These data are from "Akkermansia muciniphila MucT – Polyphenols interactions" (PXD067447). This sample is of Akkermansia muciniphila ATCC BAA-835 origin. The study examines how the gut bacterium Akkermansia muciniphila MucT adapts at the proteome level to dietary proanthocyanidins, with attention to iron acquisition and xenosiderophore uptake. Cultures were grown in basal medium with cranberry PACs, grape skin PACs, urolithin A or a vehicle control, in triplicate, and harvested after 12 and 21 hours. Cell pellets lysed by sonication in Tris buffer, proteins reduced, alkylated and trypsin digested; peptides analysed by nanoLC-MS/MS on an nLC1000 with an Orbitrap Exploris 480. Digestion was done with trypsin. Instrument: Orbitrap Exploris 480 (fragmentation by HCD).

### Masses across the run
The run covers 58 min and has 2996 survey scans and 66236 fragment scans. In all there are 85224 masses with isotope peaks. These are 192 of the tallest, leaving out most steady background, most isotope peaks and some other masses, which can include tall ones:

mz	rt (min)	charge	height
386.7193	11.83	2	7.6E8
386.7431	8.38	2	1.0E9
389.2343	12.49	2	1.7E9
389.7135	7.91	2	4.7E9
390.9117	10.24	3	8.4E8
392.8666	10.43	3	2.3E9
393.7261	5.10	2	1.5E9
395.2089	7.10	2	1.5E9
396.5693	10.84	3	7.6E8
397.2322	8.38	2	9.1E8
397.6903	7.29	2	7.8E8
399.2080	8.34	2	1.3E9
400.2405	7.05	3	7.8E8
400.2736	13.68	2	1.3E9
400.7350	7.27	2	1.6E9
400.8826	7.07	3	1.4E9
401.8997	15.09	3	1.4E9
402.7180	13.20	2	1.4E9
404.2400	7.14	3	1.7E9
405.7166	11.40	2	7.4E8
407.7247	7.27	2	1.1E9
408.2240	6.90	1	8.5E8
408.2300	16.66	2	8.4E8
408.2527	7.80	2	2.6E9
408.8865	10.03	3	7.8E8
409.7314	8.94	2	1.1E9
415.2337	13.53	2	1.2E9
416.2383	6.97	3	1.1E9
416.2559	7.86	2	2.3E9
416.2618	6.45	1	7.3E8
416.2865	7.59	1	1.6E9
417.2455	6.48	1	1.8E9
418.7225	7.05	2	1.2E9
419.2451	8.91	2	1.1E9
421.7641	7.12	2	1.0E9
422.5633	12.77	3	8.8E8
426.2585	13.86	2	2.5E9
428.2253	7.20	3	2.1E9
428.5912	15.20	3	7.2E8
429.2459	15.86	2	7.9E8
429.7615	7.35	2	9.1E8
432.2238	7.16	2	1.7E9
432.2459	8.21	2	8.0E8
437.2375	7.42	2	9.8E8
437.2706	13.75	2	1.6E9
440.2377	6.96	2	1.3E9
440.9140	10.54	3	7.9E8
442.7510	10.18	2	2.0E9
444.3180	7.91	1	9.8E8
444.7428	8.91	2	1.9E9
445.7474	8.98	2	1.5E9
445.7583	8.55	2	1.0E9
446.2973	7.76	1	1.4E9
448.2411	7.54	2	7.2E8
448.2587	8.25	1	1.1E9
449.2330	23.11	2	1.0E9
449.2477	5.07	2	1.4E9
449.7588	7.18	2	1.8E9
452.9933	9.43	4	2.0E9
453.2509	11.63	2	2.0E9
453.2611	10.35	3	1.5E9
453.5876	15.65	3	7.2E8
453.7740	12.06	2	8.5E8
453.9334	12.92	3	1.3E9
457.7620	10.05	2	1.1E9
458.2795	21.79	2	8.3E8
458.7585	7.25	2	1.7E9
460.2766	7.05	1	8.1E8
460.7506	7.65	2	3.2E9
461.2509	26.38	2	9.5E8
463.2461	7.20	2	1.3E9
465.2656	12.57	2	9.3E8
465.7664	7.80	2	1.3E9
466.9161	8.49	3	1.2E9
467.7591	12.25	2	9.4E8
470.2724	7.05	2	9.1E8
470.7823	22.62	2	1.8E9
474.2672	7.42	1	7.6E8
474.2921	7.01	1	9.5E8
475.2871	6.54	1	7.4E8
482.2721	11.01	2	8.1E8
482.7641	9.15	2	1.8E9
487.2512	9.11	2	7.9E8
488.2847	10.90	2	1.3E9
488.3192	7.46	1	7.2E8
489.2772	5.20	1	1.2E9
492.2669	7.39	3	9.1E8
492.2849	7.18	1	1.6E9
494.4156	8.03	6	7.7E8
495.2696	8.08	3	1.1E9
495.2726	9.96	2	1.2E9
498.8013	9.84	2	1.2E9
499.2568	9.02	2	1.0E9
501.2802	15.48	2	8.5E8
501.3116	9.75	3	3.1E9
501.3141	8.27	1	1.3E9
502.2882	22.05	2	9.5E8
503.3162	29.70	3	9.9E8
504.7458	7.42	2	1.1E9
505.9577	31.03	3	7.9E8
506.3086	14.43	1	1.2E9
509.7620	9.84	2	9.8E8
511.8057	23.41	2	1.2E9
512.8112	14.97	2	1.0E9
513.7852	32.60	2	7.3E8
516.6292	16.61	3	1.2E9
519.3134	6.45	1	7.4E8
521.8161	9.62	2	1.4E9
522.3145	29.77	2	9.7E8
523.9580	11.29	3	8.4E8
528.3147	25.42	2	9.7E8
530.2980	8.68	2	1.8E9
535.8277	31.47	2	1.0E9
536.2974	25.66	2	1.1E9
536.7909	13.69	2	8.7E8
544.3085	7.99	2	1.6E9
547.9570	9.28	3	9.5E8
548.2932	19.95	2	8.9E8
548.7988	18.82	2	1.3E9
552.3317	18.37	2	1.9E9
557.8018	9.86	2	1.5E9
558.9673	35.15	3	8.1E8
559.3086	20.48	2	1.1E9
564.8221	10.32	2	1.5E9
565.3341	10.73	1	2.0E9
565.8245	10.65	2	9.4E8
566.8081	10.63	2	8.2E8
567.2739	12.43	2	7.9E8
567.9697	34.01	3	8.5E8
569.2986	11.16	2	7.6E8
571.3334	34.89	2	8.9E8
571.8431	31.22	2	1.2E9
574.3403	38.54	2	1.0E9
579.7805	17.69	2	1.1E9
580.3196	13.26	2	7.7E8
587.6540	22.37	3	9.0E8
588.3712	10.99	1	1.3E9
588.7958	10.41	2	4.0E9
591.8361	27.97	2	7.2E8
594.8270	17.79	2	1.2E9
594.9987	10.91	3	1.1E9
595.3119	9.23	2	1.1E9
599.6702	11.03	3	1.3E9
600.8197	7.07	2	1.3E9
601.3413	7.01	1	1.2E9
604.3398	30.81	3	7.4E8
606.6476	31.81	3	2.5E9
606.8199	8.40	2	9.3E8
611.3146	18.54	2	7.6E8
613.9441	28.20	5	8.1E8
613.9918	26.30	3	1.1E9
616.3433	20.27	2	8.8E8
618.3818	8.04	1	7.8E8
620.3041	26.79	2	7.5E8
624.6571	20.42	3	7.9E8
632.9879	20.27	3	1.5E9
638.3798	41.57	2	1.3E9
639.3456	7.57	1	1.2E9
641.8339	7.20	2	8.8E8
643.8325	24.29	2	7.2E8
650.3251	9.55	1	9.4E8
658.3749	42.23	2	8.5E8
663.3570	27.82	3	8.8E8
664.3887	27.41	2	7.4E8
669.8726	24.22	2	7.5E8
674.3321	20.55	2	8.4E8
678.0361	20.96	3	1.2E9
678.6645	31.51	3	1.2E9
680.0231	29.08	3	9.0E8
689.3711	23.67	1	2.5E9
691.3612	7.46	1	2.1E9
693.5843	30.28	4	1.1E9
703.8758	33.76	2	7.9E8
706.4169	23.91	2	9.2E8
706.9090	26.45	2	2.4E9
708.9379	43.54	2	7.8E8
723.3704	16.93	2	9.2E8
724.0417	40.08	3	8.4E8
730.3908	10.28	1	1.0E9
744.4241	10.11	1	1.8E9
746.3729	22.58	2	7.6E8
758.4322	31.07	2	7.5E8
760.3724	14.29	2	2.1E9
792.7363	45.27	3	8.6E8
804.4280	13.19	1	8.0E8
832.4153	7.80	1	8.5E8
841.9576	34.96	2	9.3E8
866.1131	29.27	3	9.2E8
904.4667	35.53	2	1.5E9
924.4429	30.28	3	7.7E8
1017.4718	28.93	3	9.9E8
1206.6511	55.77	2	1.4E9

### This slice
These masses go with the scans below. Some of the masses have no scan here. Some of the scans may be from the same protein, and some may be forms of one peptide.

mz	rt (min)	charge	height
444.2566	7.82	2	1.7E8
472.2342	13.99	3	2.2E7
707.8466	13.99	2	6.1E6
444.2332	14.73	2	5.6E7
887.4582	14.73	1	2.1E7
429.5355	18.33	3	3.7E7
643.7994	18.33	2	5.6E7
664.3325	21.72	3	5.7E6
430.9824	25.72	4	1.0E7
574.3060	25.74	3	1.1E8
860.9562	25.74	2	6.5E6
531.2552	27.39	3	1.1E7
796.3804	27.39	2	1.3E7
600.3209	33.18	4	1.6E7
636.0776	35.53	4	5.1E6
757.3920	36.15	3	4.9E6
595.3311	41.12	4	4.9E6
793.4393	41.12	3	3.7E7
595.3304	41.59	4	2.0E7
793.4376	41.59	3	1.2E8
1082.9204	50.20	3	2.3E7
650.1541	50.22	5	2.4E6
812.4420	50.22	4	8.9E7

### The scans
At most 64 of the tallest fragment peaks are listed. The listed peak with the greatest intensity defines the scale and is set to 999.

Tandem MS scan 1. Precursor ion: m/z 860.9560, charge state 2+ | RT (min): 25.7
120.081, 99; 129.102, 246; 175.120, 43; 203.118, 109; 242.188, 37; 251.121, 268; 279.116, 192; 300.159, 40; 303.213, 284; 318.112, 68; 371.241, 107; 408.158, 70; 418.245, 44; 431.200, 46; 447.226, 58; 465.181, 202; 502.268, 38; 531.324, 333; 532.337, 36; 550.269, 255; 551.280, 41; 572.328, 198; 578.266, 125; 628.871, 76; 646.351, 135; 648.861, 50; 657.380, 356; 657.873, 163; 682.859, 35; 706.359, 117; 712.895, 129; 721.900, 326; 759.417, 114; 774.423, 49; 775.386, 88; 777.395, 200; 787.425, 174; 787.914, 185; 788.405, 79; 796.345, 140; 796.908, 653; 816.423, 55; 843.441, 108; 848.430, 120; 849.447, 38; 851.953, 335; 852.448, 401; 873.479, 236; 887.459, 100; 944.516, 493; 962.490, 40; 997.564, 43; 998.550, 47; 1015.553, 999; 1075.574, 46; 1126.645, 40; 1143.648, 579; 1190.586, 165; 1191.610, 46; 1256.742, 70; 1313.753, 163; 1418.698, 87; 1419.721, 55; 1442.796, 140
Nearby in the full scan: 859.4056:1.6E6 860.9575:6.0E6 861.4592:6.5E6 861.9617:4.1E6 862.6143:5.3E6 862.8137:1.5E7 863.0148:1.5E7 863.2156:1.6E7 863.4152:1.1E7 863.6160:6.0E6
Assigned peaks: y2 303.21, y3 418.25, y4 531.32, y5 646.35, y7 873.48, y8 944.52, y9 1015.55, y10 1143.65, y10^2 572.33, y11 1256.74, y11^2 628.87, y12 1313.75, y12^2 657.38, y13 1442.80, y13^2 721.90, y14^2 787.43, b2 279.12, b3 408.16, b4 465.18, b5 578.27, b6 706.36, b7 777.40, b8 848.43, b11 1190.59, b13 1418.70, y1-18 129.10, y12-17^2 648.86, y13-18^2 712.90, a2 251.12, a5 550.27, prec-18^2 851.95, prec-17^2 852.45, internal-LK 242.19, internal-MEG 318.11, imm(F) 120.08
Candidates, best first:
* FMEGLKAANIDLDRK | very strong
Protein: Large ribosomal subunit protein bL20 (rplT, B2ULJ1)

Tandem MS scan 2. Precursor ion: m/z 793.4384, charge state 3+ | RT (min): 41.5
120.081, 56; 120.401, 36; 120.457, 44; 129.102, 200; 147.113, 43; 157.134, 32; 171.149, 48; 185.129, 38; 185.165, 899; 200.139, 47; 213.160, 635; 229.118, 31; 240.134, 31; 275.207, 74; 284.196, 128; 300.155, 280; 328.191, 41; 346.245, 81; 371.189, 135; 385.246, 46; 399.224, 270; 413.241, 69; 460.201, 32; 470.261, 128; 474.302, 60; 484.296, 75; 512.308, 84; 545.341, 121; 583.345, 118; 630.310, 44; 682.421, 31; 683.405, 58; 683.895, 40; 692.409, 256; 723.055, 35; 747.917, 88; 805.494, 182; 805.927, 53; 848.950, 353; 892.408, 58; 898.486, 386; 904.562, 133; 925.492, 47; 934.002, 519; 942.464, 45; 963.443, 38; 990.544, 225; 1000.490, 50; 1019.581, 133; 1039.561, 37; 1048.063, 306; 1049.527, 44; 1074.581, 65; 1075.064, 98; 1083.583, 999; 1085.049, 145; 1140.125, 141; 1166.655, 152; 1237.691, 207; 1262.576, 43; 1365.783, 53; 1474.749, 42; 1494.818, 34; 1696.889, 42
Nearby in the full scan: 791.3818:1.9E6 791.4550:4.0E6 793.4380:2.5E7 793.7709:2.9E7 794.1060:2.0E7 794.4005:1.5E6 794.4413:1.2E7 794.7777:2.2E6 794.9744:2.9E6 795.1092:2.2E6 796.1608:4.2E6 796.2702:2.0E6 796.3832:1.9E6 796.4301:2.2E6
Assigned peaks: y1 147.11, y2 275.21, y3 346.25, y4 474.30, y5 545.34, y6 692.41, y7 805.49, y8 904.56, y9 1019.58, y10 1166.66, y11 1237.69, y12 1365.78, y12^2 683.41, y13 1494.82, y13^2 747.92, y15 1696.89, y15^2 848.95, y16^2 898.49, y17^2 934.00, y18^2 990.54, y19^2 1048.06, y20^2 1083.58, y21^2 1140.13, b2 213.16, b3 284.20, b4 399.22, b5 512.31, b6 583.35, b7 682.42, b14 1474.75, y1-18 129.10, y17-17^2 925.49, y20-18^2 1074.58, y20-17^2 1075.06, a2 185.17, internal-LA-28 157.13, internal-LA 185.13, internal-KA 200.14, internal-DL 229.12, internal-LAD 300.16, internal-LADL 413.24, internal-SDEK 460.20, imm(F) 120.08
Candidates, best first:
* VLADLAVSDEKAFDVIFAQAKK | very strong
Protein: Large ribosomal subunit protein bL20 (rplT, B2ULJ1)

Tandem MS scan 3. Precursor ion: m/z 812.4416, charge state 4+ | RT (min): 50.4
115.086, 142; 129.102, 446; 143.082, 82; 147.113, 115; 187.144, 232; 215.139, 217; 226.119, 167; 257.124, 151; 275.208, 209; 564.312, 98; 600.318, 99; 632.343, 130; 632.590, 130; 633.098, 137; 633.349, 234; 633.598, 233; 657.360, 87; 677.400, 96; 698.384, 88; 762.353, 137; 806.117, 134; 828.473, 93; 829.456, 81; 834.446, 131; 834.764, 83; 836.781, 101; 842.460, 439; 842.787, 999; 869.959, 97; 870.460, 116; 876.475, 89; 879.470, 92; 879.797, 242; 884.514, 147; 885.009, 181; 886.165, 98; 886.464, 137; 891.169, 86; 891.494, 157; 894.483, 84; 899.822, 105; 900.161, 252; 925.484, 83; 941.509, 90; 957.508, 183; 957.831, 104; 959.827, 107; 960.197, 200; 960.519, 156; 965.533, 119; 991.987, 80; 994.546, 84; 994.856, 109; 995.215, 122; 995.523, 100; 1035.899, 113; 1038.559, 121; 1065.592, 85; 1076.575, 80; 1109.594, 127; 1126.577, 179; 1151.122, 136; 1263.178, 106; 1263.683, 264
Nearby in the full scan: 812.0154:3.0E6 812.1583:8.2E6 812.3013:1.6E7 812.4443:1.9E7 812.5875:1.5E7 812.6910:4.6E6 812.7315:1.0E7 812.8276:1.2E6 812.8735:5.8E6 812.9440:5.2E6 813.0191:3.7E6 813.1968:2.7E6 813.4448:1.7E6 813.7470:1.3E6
Assigned peaks: y1 147.11, y5 564.31, y6 677.40, y8 891.49, y9 1038.56, y10 1109.59, y15^2 834.45, y16^2 869.96, b2 143.08, b3 257.12, b13^2 698.38, y1-18 129.10, a2 115.09, y16^2 13C 870.46
Candidates, best first:
* AANIDLDRKVLADLAVSDEKAFDVIFAQAK | strong
Protein: Large ribosomal subunit protein bL20 (rplT, B2ULJ1)

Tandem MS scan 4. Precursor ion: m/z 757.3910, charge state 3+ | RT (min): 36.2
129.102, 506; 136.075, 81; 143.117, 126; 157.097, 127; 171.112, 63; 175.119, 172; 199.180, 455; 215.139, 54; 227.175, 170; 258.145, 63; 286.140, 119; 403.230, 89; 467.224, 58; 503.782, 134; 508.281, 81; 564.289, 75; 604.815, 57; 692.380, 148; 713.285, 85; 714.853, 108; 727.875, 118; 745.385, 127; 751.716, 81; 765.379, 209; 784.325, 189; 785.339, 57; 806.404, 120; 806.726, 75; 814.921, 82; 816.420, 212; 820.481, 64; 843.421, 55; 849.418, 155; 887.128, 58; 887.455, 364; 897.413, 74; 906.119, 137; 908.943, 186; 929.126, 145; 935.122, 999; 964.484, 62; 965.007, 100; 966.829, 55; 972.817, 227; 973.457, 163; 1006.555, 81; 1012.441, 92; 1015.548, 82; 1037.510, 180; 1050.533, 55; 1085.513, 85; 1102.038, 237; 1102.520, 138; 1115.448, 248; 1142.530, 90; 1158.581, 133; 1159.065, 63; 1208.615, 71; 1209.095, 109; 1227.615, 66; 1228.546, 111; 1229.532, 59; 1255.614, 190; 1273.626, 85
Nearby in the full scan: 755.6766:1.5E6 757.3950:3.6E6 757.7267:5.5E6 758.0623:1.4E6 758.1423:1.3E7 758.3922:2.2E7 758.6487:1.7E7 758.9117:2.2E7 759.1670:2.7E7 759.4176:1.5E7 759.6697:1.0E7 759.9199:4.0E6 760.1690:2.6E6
Assigned peaks: y1 175.12, y3 403.23, y6 745.39, y7 816.42, y8 887.46, y9 1015.55, y9^2 508.28, y18^2 1050.53, b2 171.11, b9 1085.51, b10 1142.53, b11 1255.61, b13^2 727.88, a2 143.12, a11 1227.62, prec-17^3 751.72, imm(Y) 136.08
Candidates, best first:
* GLTYSRFMEGLKAANIDLDR | strong
Protein: Large ribosomal subunit protein bL20 (rplT, B2ULJ1)
Another precursor seems to contribute: ILSGLETLEKEGMVTGYSDWKKQNFR (4+, m/z 758.14): b2 227.18, y4 564.29, y5 692.38, y6 820.48, y7 1006.56, y9 1208.62

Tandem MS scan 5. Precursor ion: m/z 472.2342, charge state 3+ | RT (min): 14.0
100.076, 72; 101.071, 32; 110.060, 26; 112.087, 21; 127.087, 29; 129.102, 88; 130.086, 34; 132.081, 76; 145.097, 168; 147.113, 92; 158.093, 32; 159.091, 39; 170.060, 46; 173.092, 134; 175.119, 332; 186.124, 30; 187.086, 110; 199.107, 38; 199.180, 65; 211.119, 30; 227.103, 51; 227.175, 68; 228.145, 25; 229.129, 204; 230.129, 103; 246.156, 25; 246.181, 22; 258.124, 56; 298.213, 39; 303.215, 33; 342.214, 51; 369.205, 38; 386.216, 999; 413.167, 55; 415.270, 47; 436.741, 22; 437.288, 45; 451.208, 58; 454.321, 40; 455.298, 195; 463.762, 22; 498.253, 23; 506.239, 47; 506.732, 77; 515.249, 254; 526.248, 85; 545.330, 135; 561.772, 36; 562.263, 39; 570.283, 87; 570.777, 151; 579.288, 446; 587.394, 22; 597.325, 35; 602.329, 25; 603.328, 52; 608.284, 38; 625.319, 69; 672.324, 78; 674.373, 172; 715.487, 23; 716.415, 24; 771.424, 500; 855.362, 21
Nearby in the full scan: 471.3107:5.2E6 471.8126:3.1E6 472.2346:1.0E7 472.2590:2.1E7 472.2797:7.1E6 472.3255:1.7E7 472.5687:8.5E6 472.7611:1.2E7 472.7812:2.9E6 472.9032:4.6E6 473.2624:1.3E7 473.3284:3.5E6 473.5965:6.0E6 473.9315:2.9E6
Assigned peaks: y1 147.11, y2 303.22, y5^2 369.21, y7^2 515.25, y8^2 579.29, y9^2 672.32, b2 258.12, y1-18 129.10, y1-17 130.09, y8-18^2 570.28, y8-17^2 570.78, a2 230.13, imm(Q) 101.07, imm(R-17) 112.09, imm(W) 159.09
Candidates, best first:
* AWQYEYRDRK | very strong
Protein: Large ribosomal subunit protein bL20 (rplT, B2ULJ1)

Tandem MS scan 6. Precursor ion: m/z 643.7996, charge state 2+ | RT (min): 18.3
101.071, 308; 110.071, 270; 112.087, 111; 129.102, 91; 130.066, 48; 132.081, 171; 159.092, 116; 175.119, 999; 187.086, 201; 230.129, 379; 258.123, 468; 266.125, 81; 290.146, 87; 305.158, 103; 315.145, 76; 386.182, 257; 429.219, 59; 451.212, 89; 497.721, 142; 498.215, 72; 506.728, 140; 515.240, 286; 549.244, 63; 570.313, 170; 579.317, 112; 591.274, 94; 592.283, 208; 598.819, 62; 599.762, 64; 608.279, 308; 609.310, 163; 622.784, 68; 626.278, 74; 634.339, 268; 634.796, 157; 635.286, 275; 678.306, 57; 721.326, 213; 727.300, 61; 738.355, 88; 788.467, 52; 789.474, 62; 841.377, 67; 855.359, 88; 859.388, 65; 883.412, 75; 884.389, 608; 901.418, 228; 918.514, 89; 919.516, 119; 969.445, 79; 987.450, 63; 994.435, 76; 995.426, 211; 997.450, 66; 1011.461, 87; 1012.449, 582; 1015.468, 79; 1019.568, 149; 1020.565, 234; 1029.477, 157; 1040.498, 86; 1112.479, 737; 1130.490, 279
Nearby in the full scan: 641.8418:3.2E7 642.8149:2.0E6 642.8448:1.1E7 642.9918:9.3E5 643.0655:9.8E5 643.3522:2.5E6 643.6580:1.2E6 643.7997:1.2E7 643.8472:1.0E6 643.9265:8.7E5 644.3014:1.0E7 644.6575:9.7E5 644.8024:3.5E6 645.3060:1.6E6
Against scan 5, this peptide measures about 128.10 Da lighter. The peaks in common include that scan's b2. Shifted by that mass, divided by the ion's charge: that scan's y2 to 175.12 (y1 here), y5^2 to 305.16 (y4^2 here), y7^2 to 451.21 (y6^2 here), y8^2 to 515.24 (y7^2 here), y9^2 to 608.28 (y8^2 here).
Assigned peaks: y1 175.12, y2 290.15, y4 609.31, y4^2 305.16, y5 738.36, y6 901.42, y6^2 451.21, y7 1029.48, y7^2 515.24, y8^2 608.28, b2 258.12, b3 386.18, b4 549.24, b7 997.45, b8 1112.48, y3-17 429.22, y4-17 592.28, y5-17 721.33, y6-18 883.41, y6-17 884.39, y7-18 1011.46, y7-17 1012.45, y7-17^2 506.73, y8-17^2 599.76, a2 230.13, prec-18^2 634.80, prec-17^2 635.29, internal-WQ 315.15, imm(Q) 101.07, imm(R-17) 112.09, imm(W) 159.09
Candidates, best first:
* AWQYEYRDR | very strong
Protein: Large ribosomal subunit protein bL20 (rplT, B2ULJ1)

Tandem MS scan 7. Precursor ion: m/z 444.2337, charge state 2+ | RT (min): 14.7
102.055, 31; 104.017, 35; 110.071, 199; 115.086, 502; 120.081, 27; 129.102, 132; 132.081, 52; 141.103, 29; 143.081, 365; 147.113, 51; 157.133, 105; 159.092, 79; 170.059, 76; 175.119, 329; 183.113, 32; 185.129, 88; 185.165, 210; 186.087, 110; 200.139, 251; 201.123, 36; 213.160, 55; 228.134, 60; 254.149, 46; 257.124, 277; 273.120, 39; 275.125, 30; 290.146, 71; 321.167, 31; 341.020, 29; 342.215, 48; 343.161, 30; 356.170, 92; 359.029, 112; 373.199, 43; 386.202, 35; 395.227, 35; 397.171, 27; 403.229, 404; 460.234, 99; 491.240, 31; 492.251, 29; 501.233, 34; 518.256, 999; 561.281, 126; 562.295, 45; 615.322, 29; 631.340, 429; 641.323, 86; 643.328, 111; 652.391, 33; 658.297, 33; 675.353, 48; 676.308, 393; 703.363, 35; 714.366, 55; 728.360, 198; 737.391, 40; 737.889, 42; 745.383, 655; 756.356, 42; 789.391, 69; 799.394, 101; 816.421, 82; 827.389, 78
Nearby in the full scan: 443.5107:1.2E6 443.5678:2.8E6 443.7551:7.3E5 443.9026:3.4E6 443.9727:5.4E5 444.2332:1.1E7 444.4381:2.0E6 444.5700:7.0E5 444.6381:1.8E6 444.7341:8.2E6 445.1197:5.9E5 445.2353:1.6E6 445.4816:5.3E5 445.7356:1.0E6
Compared with scan 4, the neutral mass is about 1382.70 Da lighter. Recurring here: that scan's y1, y3, y6 and y7.
Assigned peaks: y1 175.12, y2 290.15, y3 403.23, y4 518.26, y5 631.34, y6 745.38, y6^2 373.20, y7 816.42, b2 143.08, b3 257.12, y2-17 273.12, y3-17 386.20, y4-17 501.23, y6-17 728.36, y7-17 799.39, a2 115.09, internal-AN 186.09, internal-NI-28 200.14, internal-NI 228.13, internal-NID 343.16
Candidates, best first:
* AANIDLDR | very strong
Protein: Large ribosomal subunit protein bL20 (rplT, B2ULJ1)
Another precursor seems to contribute: VIDTPGMR (2+, m/z 444.74): b2 213.16, y4 460.23, y5 561.28, y6 676.31, y7 789.39

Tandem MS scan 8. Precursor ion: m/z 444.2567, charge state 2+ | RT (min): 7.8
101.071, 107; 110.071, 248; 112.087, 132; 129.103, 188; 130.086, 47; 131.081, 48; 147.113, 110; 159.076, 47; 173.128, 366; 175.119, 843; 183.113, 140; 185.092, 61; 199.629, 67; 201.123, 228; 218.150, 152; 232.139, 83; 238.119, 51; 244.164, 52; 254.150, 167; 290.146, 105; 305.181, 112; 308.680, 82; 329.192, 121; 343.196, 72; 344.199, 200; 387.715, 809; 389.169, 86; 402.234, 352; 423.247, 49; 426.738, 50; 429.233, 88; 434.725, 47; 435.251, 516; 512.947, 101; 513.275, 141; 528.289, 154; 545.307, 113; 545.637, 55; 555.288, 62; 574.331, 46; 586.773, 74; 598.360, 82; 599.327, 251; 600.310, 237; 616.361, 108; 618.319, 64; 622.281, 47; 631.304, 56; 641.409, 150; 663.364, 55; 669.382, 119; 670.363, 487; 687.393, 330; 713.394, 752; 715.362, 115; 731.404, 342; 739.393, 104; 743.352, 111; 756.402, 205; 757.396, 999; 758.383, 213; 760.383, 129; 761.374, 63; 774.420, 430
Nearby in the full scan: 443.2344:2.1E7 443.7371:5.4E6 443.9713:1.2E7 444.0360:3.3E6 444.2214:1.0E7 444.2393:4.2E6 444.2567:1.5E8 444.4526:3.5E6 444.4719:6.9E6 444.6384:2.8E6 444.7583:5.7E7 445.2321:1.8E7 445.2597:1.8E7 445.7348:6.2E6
Assigned peaks: y1 175.12, y2 290.15, y5^2 308.68, y6 687.39, y6^2 344.20, y7 774.42, y7^2 387.72, b2 201.12, b4 343.20, b7 713.39, y4-17 528.29, y5-17 599.33, y6-18 669.38, y6-17 670.36, y7-17 757.40, b2-18 183.11, b3-18 254.15, a2 173.13, a3 244.16, prec-18^2 435.25, internal-SA-28 131.08, internal-SA 159.08, imm(R-17) 112.09
Candidates, best first:
* ISAAVRDR | very strong
Protein: Large ribosomal subunit protein bL20 (rplT, B2ULJ1)
Another precursor seems to contribute: ARTPEGMKDGEAQPSAK (4+, m/z 443.97): y1 147.11, y2 218.15, y3 305.18, b3 329.19, y4 402.23, b5 555.29, b7 743.35

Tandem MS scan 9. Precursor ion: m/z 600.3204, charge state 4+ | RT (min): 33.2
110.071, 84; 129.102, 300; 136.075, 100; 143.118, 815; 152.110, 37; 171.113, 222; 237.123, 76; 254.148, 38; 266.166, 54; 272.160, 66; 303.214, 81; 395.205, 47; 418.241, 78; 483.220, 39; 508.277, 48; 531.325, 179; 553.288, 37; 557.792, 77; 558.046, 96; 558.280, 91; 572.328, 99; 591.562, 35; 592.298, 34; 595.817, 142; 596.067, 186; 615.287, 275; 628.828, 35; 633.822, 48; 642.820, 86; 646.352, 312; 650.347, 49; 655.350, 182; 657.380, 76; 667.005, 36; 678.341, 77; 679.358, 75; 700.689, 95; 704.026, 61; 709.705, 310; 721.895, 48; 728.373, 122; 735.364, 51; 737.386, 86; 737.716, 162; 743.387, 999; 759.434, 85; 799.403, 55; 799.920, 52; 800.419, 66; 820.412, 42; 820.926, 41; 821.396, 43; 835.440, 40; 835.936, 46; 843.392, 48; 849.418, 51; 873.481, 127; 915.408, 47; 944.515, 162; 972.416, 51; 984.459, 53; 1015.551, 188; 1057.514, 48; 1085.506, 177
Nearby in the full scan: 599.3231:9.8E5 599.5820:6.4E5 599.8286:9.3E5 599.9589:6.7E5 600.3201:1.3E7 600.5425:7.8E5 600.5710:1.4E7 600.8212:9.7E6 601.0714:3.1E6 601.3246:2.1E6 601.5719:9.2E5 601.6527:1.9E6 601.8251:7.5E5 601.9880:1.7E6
Against scan 4, this peptide measures about 128.10 Da heavier. Recurring here: that scan's b2 and b9. Shifted by that mass: scan 4's y1 to 303.21 (y2 here), y3 to 531.33 (y4 here), y6 to 873.48 (y7 here), y7 to 944.52 (y8 here), y8 to 1015.55 (y9 here).
Assigned peaks: y2 303.21, y2^2 152.11, y3 418.24, y4 531.33, y4^2 266.17, y5 646.35, y6 759.43, y7 873.48, y8 944.52, y9 1015.55, y9^2 508.28, y10^2 572.33, y12^2 657.38, y13^2 721.90, y17^3 655.35, y18^3 709.71, y19^3 743.39, y19^4 557.79, b2 171.11, b3 272.16, b9 1085.51, b15^2 820.41, y1-18 129.10, b3-18 254.15, a2 143.12, a9 1057.51, prec-18^4 595.82, prec-17^4 596.07, imm(Y) 136.08, y19^4 13C 558.05
Candidates, best first:
* GLTYSRFMEGLKAANIDLDRK | very strong
Protein: Large ribosomal subunit protein bL20 (rplT, B2ULJ1)

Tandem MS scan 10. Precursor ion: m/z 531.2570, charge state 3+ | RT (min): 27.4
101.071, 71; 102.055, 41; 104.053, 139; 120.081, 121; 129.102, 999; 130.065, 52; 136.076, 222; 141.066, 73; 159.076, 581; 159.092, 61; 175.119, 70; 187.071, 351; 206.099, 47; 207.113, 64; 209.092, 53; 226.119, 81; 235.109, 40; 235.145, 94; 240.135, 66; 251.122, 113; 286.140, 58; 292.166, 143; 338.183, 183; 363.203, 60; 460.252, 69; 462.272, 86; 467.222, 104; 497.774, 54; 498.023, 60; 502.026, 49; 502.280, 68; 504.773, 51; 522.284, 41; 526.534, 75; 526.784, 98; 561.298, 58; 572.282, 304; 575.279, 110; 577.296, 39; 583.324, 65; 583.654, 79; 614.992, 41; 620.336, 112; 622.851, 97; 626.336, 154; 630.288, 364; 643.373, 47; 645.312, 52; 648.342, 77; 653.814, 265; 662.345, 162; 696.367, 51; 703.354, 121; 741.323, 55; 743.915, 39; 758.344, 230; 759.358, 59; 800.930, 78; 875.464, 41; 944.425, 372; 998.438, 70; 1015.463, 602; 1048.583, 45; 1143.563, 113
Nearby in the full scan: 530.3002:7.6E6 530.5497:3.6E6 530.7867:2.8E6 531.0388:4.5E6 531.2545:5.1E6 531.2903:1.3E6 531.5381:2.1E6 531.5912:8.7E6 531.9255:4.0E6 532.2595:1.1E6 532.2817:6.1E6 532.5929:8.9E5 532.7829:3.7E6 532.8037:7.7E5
Assigned peaks: y1 175.12, y2 338.18, y3 467.22, y4 630.29, y5 758.34, y6 944.43, y7 1015.46, y8 1143.56, y8^2 572.28, y9^2 653.81, y10^2 703.35, b2 187.07, b3 286.14, b5 577.30, b6 648.34, y5-17 741.32, y7-17 998.44, a2 159.08, a6 620.34, internal-YK 292.17, internal-YKA 363.20, internal-AVYK 462.27, imm(Q) 101.07, imm(E) 102.06, imm(Y) 136.08, imm(W) 159.09
Candidates, best first:
* DAVYKAWQYEYR | very strong
Protein: Large ribosomal subunit protein bL20 (rplT, B2ULJ1)

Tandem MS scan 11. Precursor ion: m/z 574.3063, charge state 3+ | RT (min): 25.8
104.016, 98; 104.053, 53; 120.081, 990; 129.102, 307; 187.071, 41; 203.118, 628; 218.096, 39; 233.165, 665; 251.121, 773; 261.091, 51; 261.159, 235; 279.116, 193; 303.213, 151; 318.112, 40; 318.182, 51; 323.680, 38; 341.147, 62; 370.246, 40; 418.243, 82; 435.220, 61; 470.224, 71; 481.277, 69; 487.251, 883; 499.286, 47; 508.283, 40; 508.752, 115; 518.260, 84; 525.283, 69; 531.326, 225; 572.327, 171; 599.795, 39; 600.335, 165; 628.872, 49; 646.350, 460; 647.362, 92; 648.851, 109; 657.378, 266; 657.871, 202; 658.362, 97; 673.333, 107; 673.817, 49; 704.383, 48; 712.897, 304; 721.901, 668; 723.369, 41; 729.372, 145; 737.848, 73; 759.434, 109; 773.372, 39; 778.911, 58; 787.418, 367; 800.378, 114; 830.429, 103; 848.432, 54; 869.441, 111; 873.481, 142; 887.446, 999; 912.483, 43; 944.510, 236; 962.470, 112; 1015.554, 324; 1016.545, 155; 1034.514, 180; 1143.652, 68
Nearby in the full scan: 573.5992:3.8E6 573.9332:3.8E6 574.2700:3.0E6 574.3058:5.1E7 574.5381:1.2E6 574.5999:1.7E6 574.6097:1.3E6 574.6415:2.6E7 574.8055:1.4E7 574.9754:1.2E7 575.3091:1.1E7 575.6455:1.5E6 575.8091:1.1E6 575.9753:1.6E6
Same neutral mass as scan 1, at another charge and at about the same time. Shared peaks include that scan's y8, y9, y10, y10^2, y11^2, y12^2, y13^2 and y14^2.
Assigned peaks: y2 303.21, y3 418.24, y4 531.33, y5 646.35, y5^2 323.68, y6 759.43, y7 873.48, y8 944.51, y9 1015.55, y9^2 508.28, y10 1143.65, y10^2 572.33, y11^2 628.87, y12^2 657.38, y13^2 721.90, y14^2 787.42, y14^3 525.28, b2 279.12, b8 848.43, b9 962.47, y1-18 129.10, y13-18^2 712.90, b8-18 830.43, b14-18^2 778.91, a2 251.12, internal-EG 187.07, internal-ME 261.09, internal-MEG 318.11, internal-GLKA 370.25, imm(M) 104.05, imm(F) 120.08
Candidates, best first:
* FMEGLKAANIDLDRK | very strong
Protein: Large ribosomal subunit protein bL20 (rplT, B2ULJ1)
Another precursor seems to contribute: LFGTEIPNEK (2+, m/z 574.30): b2 261.16, b3 318.18, y4 487.25, y5 600.34, y6 729.37, y8 887.45, y9 1034.51

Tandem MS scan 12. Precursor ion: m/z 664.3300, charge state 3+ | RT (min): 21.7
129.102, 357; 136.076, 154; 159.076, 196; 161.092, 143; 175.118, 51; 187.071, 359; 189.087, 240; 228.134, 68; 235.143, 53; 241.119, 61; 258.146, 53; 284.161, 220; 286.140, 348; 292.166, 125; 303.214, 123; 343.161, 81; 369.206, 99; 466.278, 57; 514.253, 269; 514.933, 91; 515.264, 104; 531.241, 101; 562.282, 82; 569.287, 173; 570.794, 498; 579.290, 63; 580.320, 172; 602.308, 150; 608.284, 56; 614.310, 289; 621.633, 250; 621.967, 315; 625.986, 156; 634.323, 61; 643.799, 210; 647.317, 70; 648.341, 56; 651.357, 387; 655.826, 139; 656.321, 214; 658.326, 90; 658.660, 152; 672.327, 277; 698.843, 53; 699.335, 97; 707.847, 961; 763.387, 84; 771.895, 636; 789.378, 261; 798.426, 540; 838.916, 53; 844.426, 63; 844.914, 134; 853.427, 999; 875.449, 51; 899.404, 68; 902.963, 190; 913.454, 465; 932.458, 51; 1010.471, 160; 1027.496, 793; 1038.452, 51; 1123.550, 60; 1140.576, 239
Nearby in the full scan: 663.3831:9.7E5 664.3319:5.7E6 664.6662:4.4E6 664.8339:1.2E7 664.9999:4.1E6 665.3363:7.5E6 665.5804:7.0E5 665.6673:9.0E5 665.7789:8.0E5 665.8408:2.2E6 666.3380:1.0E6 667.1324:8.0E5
Compared with scan 10, the neutral mass is about 399.22 Da heavier. Recurring here: scan 10's b2, b3 and b6. Moved by the same mass, divided by the ion's charge: scan 10's y8^2 to 771.90 (y11^2 here), y9^2 to 853.43 (y12^2 here), y10^2 to 902.96 (y13^2 here).
Assigned peaks: y2 303.21, y5^2 369.21, y7^2 515.26, y8^2 579.29, y9^2 672.33, y10^2 707.85, y11^2 771.90, y12^2 853.43, y12^3 569.29, y13^2 902.96, y13^3 602.31, y14^3 625.99, b2 187.07, b3 286.14, b6 648.34, y1-18 129.10, y10-18^2 698.84, y10-17^2 699.34, y11-17^2 763.39, y12-18^2 844.43, y12-17^2 844.91, a2 159.08, a3 258.15, prec-18^3 658.33, prec-17^3 658.66, internal-YK 292.17, imm(Y) 136.08
Candidates, best first:
* DAVYKAWQYEYRDRK | very strong
Protein: Large ribosomal subunit protein bL20 (rplT, B2ULJ1)
Another precursor seems to contribute: TSLNDFANYRK (2+, m/z 664.83): b2 189.09, y3 466.28, b5 531.24, y4 580.32, y5 651.36, y6 798.43, y7 913.45, y8 1027.50, y9 1140.58

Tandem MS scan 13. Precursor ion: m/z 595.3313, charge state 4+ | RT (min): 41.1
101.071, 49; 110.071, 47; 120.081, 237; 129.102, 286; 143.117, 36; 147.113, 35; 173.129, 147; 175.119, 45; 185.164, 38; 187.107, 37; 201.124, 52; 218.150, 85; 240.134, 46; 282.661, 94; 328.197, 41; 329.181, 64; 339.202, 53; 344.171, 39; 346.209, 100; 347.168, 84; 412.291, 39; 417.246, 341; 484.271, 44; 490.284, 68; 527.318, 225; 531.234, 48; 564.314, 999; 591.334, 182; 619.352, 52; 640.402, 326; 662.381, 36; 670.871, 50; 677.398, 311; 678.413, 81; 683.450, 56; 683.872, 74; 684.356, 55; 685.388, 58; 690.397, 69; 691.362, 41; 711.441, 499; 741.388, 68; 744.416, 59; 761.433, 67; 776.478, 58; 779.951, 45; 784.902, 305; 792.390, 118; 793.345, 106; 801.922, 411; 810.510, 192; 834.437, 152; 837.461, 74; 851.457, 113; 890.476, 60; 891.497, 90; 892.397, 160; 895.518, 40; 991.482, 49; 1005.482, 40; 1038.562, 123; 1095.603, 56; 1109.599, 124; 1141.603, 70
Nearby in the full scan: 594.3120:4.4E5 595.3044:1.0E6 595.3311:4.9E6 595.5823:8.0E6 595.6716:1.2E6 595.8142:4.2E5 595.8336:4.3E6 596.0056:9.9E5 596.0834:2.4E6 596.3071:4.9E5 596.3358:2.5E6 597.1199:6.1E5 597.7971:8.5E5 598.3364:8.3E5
Against scan 3, the neutral mass is about 868.44 Da lighter. Shared peaks include that scan's y1, y5, y6, y8, y9, y10 and y15^2.
Assigned peaks: y1 147.11, y2 218.15, y3 346.21, y4 417.25, y5 564.31, y5^2 282.66, y6 677.40, y6^2 339.20, y8 891.50, y9 1038.56, y10 1109.60, y11^2 619.35, y12^2 683.87, y13^2 741.39, y14^2 784.90, y15^2 834.44, b4 412.29, b5 527.32, b6 640.40, b7 711.44, b8 810.51, b11 1141.60, b13^2 670.87, b14^2 744.42, b15^2 801.92, b16^2 851.46, y1-18 129.10, y2-17 201.12, y3-18 328.20, y3-17 329.18, internal-VS 187.11, imm(Q) 101.07, imm(F) 120.08
Candidates, best first:
* KVLADLAVSDEKAFDVIFAQAK | very strong
Protein: Large ribosomal subunit protein bL20 (rplT, B2ULJ1)

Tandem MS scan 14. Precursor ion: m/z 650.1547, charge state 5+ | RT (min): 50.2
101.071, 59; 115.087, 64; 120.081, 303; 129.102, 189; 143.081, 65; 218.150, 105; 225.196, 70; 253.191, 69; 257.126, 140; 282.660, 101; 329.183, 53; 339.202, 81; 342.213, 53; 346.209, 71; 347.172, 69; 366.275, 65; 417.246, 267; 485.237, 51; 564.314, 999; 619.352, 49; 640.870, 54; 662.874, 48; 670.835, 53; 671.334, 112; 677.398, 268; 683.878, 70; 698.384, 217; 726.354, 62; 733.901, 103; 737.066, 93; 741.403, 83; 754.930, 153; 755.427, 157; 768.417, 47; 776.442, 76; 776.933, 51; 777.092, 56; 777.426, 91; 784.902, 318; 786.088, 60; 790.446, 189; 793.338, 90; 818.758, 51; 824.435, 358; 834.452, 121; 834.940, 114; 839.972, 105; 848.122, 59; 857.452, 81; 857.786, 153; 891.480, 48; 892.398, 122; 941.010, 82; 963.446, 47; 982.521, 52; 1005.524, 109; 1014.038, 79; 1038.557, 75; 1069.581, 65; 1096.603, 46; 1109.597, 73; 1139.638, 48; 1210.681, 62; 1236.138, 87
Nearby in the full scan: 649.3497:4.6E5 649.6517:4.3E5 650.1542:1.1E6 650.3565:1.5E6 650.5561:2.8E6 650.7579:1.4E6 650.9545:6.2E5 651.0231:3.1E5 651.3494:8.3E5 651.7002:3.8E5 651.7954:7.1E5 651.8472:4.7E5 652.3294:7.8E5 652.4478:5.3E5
The same neutral mass as scan 3, at another charge and at about the same time. Recurring here: scan 3's b2, b3, b13^2, y5, y6, y8, y9 and y10.
Assigned peaks: y2 218.15, y3 346.21, y4 417.25, y5 564.31, y5^2 282.66, y6 677.40, y6^2 339.20, y8 891.48, y9 1038.56, y10 1109.60, y11^2 619.35, y12^2 683.88, y14^2 784.90, b2 143.08, b3 257.13, b5 485.24, b10 1096.60, b12^2 640.87, b13^2 698.38, b14^2 754.93, b15^2 790.45, b16^2 839.97, b18^2 941.01, b19^2 1005.52, b20^2 1069.58, b21^3 737.07, b22^3 786.09, b23^2 1236.14, b23^3 824.44, b24^3 857.45, y1-18 129.10, y3-17 329.18, a2 115.09, internal-FAQ 347.17, imm(Q) 101.07, imm(F) 120.08, b14^2 13C 755.43, b24^3 13C 857.79
Candidates, best first:
* AANIDLDRKVLADLAVSDEKAFDVIFAQAK | very strong
Protein: Large ribosomal subunit protein bL20 (rplT, B2ULJ1)

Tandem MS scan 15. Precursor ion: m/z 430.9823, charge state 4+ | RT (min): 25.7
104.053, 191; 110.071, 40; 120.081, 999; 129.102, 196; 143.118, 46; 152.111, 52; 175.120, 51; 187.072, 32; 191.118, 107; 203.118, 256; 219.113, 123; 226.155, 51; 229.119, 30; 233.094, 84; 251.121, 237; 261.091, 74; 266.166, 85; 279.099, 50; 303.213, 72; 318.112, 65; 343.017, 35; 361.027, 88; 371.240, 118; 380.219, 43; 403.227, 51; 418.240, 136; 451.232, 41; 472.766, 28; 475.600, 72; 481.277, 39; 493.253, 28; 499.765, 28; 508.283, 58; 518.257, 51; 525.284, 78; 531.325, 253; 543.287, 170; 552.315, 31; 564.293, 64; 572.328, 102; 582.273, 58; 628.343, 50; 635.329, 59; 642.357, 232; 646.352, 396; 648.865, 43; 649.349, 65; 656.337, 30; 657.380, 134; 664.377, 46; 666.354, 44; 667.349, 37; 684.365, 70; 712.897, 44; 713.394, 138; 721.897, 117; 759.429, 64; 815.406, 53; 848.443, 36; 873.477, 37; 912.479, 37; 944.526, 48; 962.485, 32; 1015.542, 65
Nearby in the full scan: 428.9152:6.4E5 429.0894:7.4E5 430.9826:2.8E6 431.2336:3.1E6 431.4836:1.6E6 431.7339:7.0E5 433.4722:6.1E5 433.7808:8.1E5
Same neutral mass as scan 1, in a different charge state and at about the same time. Shared peaks include scan 1's y4, y5, y7, y8, y9, y10^2, y12^2 and y13^2.
Assigned peaks: y2 303.21, y2^2 152.11, y3 418.24, y4 531.33, y4^2 266.17, y5 646.35, y6 759.43, y6^2 380.22, y7 873.48, y8 944.53, y8^2 472.77, y9 1015.54, y9^2 508.28, y10^2 572.33, y12^2 657.38, y13^2 721.90, y14^3 525.28, b8 848.44, b9 962.49, y1-18 129.10, y5-18 628.34, y9-17^2 499.77, y12-17^2 648.87, y13-18^2 712.90, y13-17^2 713.39, a2 251.12, internal-EG 187.07, internal-ID 229.12, internal-ME-28 233.09, internal-ME 261.09, internal-MEG 318.11, imm(M) 104.05, imm(F) 120.08
Candidates, best first:
* FMEGLKAANIDLDRK | very strong
Protein: Large ribosomal subunit protein bL20 (rplT, B2ULJ1)

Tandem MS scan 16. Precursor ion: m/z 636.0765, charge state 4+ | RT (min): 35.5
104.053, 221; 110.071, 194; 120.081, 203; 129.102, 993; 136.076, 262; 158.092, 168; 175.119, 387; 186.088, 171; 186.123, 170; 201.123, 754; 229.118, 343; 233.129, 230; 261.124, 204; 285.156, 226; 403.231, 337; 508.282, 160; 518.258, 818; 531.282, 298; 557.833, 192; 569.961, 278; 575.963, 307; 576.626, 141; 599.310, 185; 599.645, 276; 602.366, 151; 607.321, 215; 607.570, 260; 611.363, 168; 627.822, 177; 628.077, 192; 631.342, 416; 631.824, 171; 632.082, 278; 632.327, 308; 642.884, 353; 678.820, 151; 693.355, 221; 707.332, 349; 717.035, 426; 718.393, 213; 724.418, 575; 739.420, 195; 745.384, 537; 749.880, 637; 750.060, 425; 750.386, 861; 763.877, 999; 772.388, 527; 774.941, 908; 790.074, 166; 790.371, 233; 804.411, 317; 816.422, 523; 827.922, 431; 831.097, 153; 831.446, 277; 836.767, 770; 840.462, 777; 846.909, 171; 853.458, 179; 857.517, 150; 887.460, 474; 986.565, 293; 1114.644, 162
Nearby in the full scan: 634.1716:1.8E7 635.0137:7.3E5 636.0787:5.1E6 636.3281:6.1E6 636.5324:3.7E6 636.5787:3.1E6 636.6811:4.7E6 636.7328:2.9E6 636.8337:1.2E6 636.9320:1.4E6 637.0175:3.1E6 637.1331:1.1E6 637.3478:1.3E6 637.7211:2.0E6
Relative to scan 4, this peptide measures about 271.13 Da heavier. Recurring here: scan 4's y1, y3, y6, y7, y8 and y9^2.
Assigned peaks: y1 175.12, y3 403.23, y4 518.26, y5 631.34, y6 745.38, y7 816.42, y8 887.46, y9^2 508.28, y21^4 607.32, b11^2 678.82, b12^2 707.33, b13^2 763.88, b14^2 827.92, b15^3 575.96, b16^3 599.65, y1-17 158.09, prec-17^4 631.82, imm(M) 104.05, imm(F) 120.08, imm(Y) 136.08, y21^4 13C 607.57
Candidates, best first:
* DRGLTYSRFMEGLKAANIDLDR | strong
Protein: Large ribosomal subunit protein bL20 (rplT, B2ULJ1)

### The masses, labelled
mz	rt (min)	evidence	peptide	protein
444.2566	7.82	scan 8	ISAAVRDR	rplT
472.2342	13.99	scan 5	AWQYEYRDRK	rplT
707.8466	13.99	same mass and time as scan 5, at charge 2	AWQYEYRDRK	rplT
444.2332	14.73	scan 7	AANIDLDR	rplT
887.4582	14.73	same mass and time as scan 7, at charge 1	AANIDLDR	rplT
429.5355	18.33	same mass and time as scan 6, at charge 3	AWQYEYRDR	rplT
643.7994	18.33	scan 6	AWQYEYRDR	rplT
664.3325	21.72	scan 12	DAVYKAWQYEYRDRK	rplT
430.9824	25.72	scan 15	FMEGLKAANIDLDRK	rplT
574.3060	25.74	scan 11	FMEGLKAANIDLDRK	rplT
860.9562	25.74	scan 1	FMEGLKAANIDLDRK	rplT
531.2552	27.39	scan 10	DAVYKAWQYEYR	rplT
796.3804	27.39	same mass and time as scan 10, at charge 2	DAVYKAWQYEYR	rplT
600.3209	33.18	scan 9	GLTYSRFMEGLKAANIDLDRK	rplT
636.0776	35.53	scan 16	DRGLTYSRFMEGLKAANIDLDR	rplT
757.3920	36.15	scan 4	GLTYSRFMEGLKAANIDLDR	rplT
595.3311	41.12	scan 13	KVLADLAVSDEKAFDVIFAQAK	rplT
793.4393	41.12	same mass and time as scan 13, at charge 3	KVLADLAVSDEKAFDVIFAQAK	rplT
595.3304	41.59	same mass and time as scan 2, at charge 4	VLADLAVSDEKAFDVIFAQAKK	rplT
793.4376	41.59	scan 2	VLADLAVSDEKAFDVIFAQAKK	rplT
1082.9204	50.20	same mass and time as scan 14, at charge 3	AANIDLDRKVLADLAVSDEKAFDVIFAQAK	rplT
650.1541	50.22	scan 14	AANIDLDRKVLADLAVSDEKAFDVIFAQAK	rplT
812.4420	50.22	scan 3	AANIDLDRKVLADLAVSDEKAFDVIFAQAK	rplT

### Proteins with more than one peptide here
- Scans 1, 2, 3, 4, 5, 6, 7, 8, 9, 10, 11, 12, 13, 14, 15 and 16: 13 peptides of Large ribosomal subunit protein bL20 (rplT, B2ULJ1). These scans cover residues 37-51 and 65-115 of its 127 residues.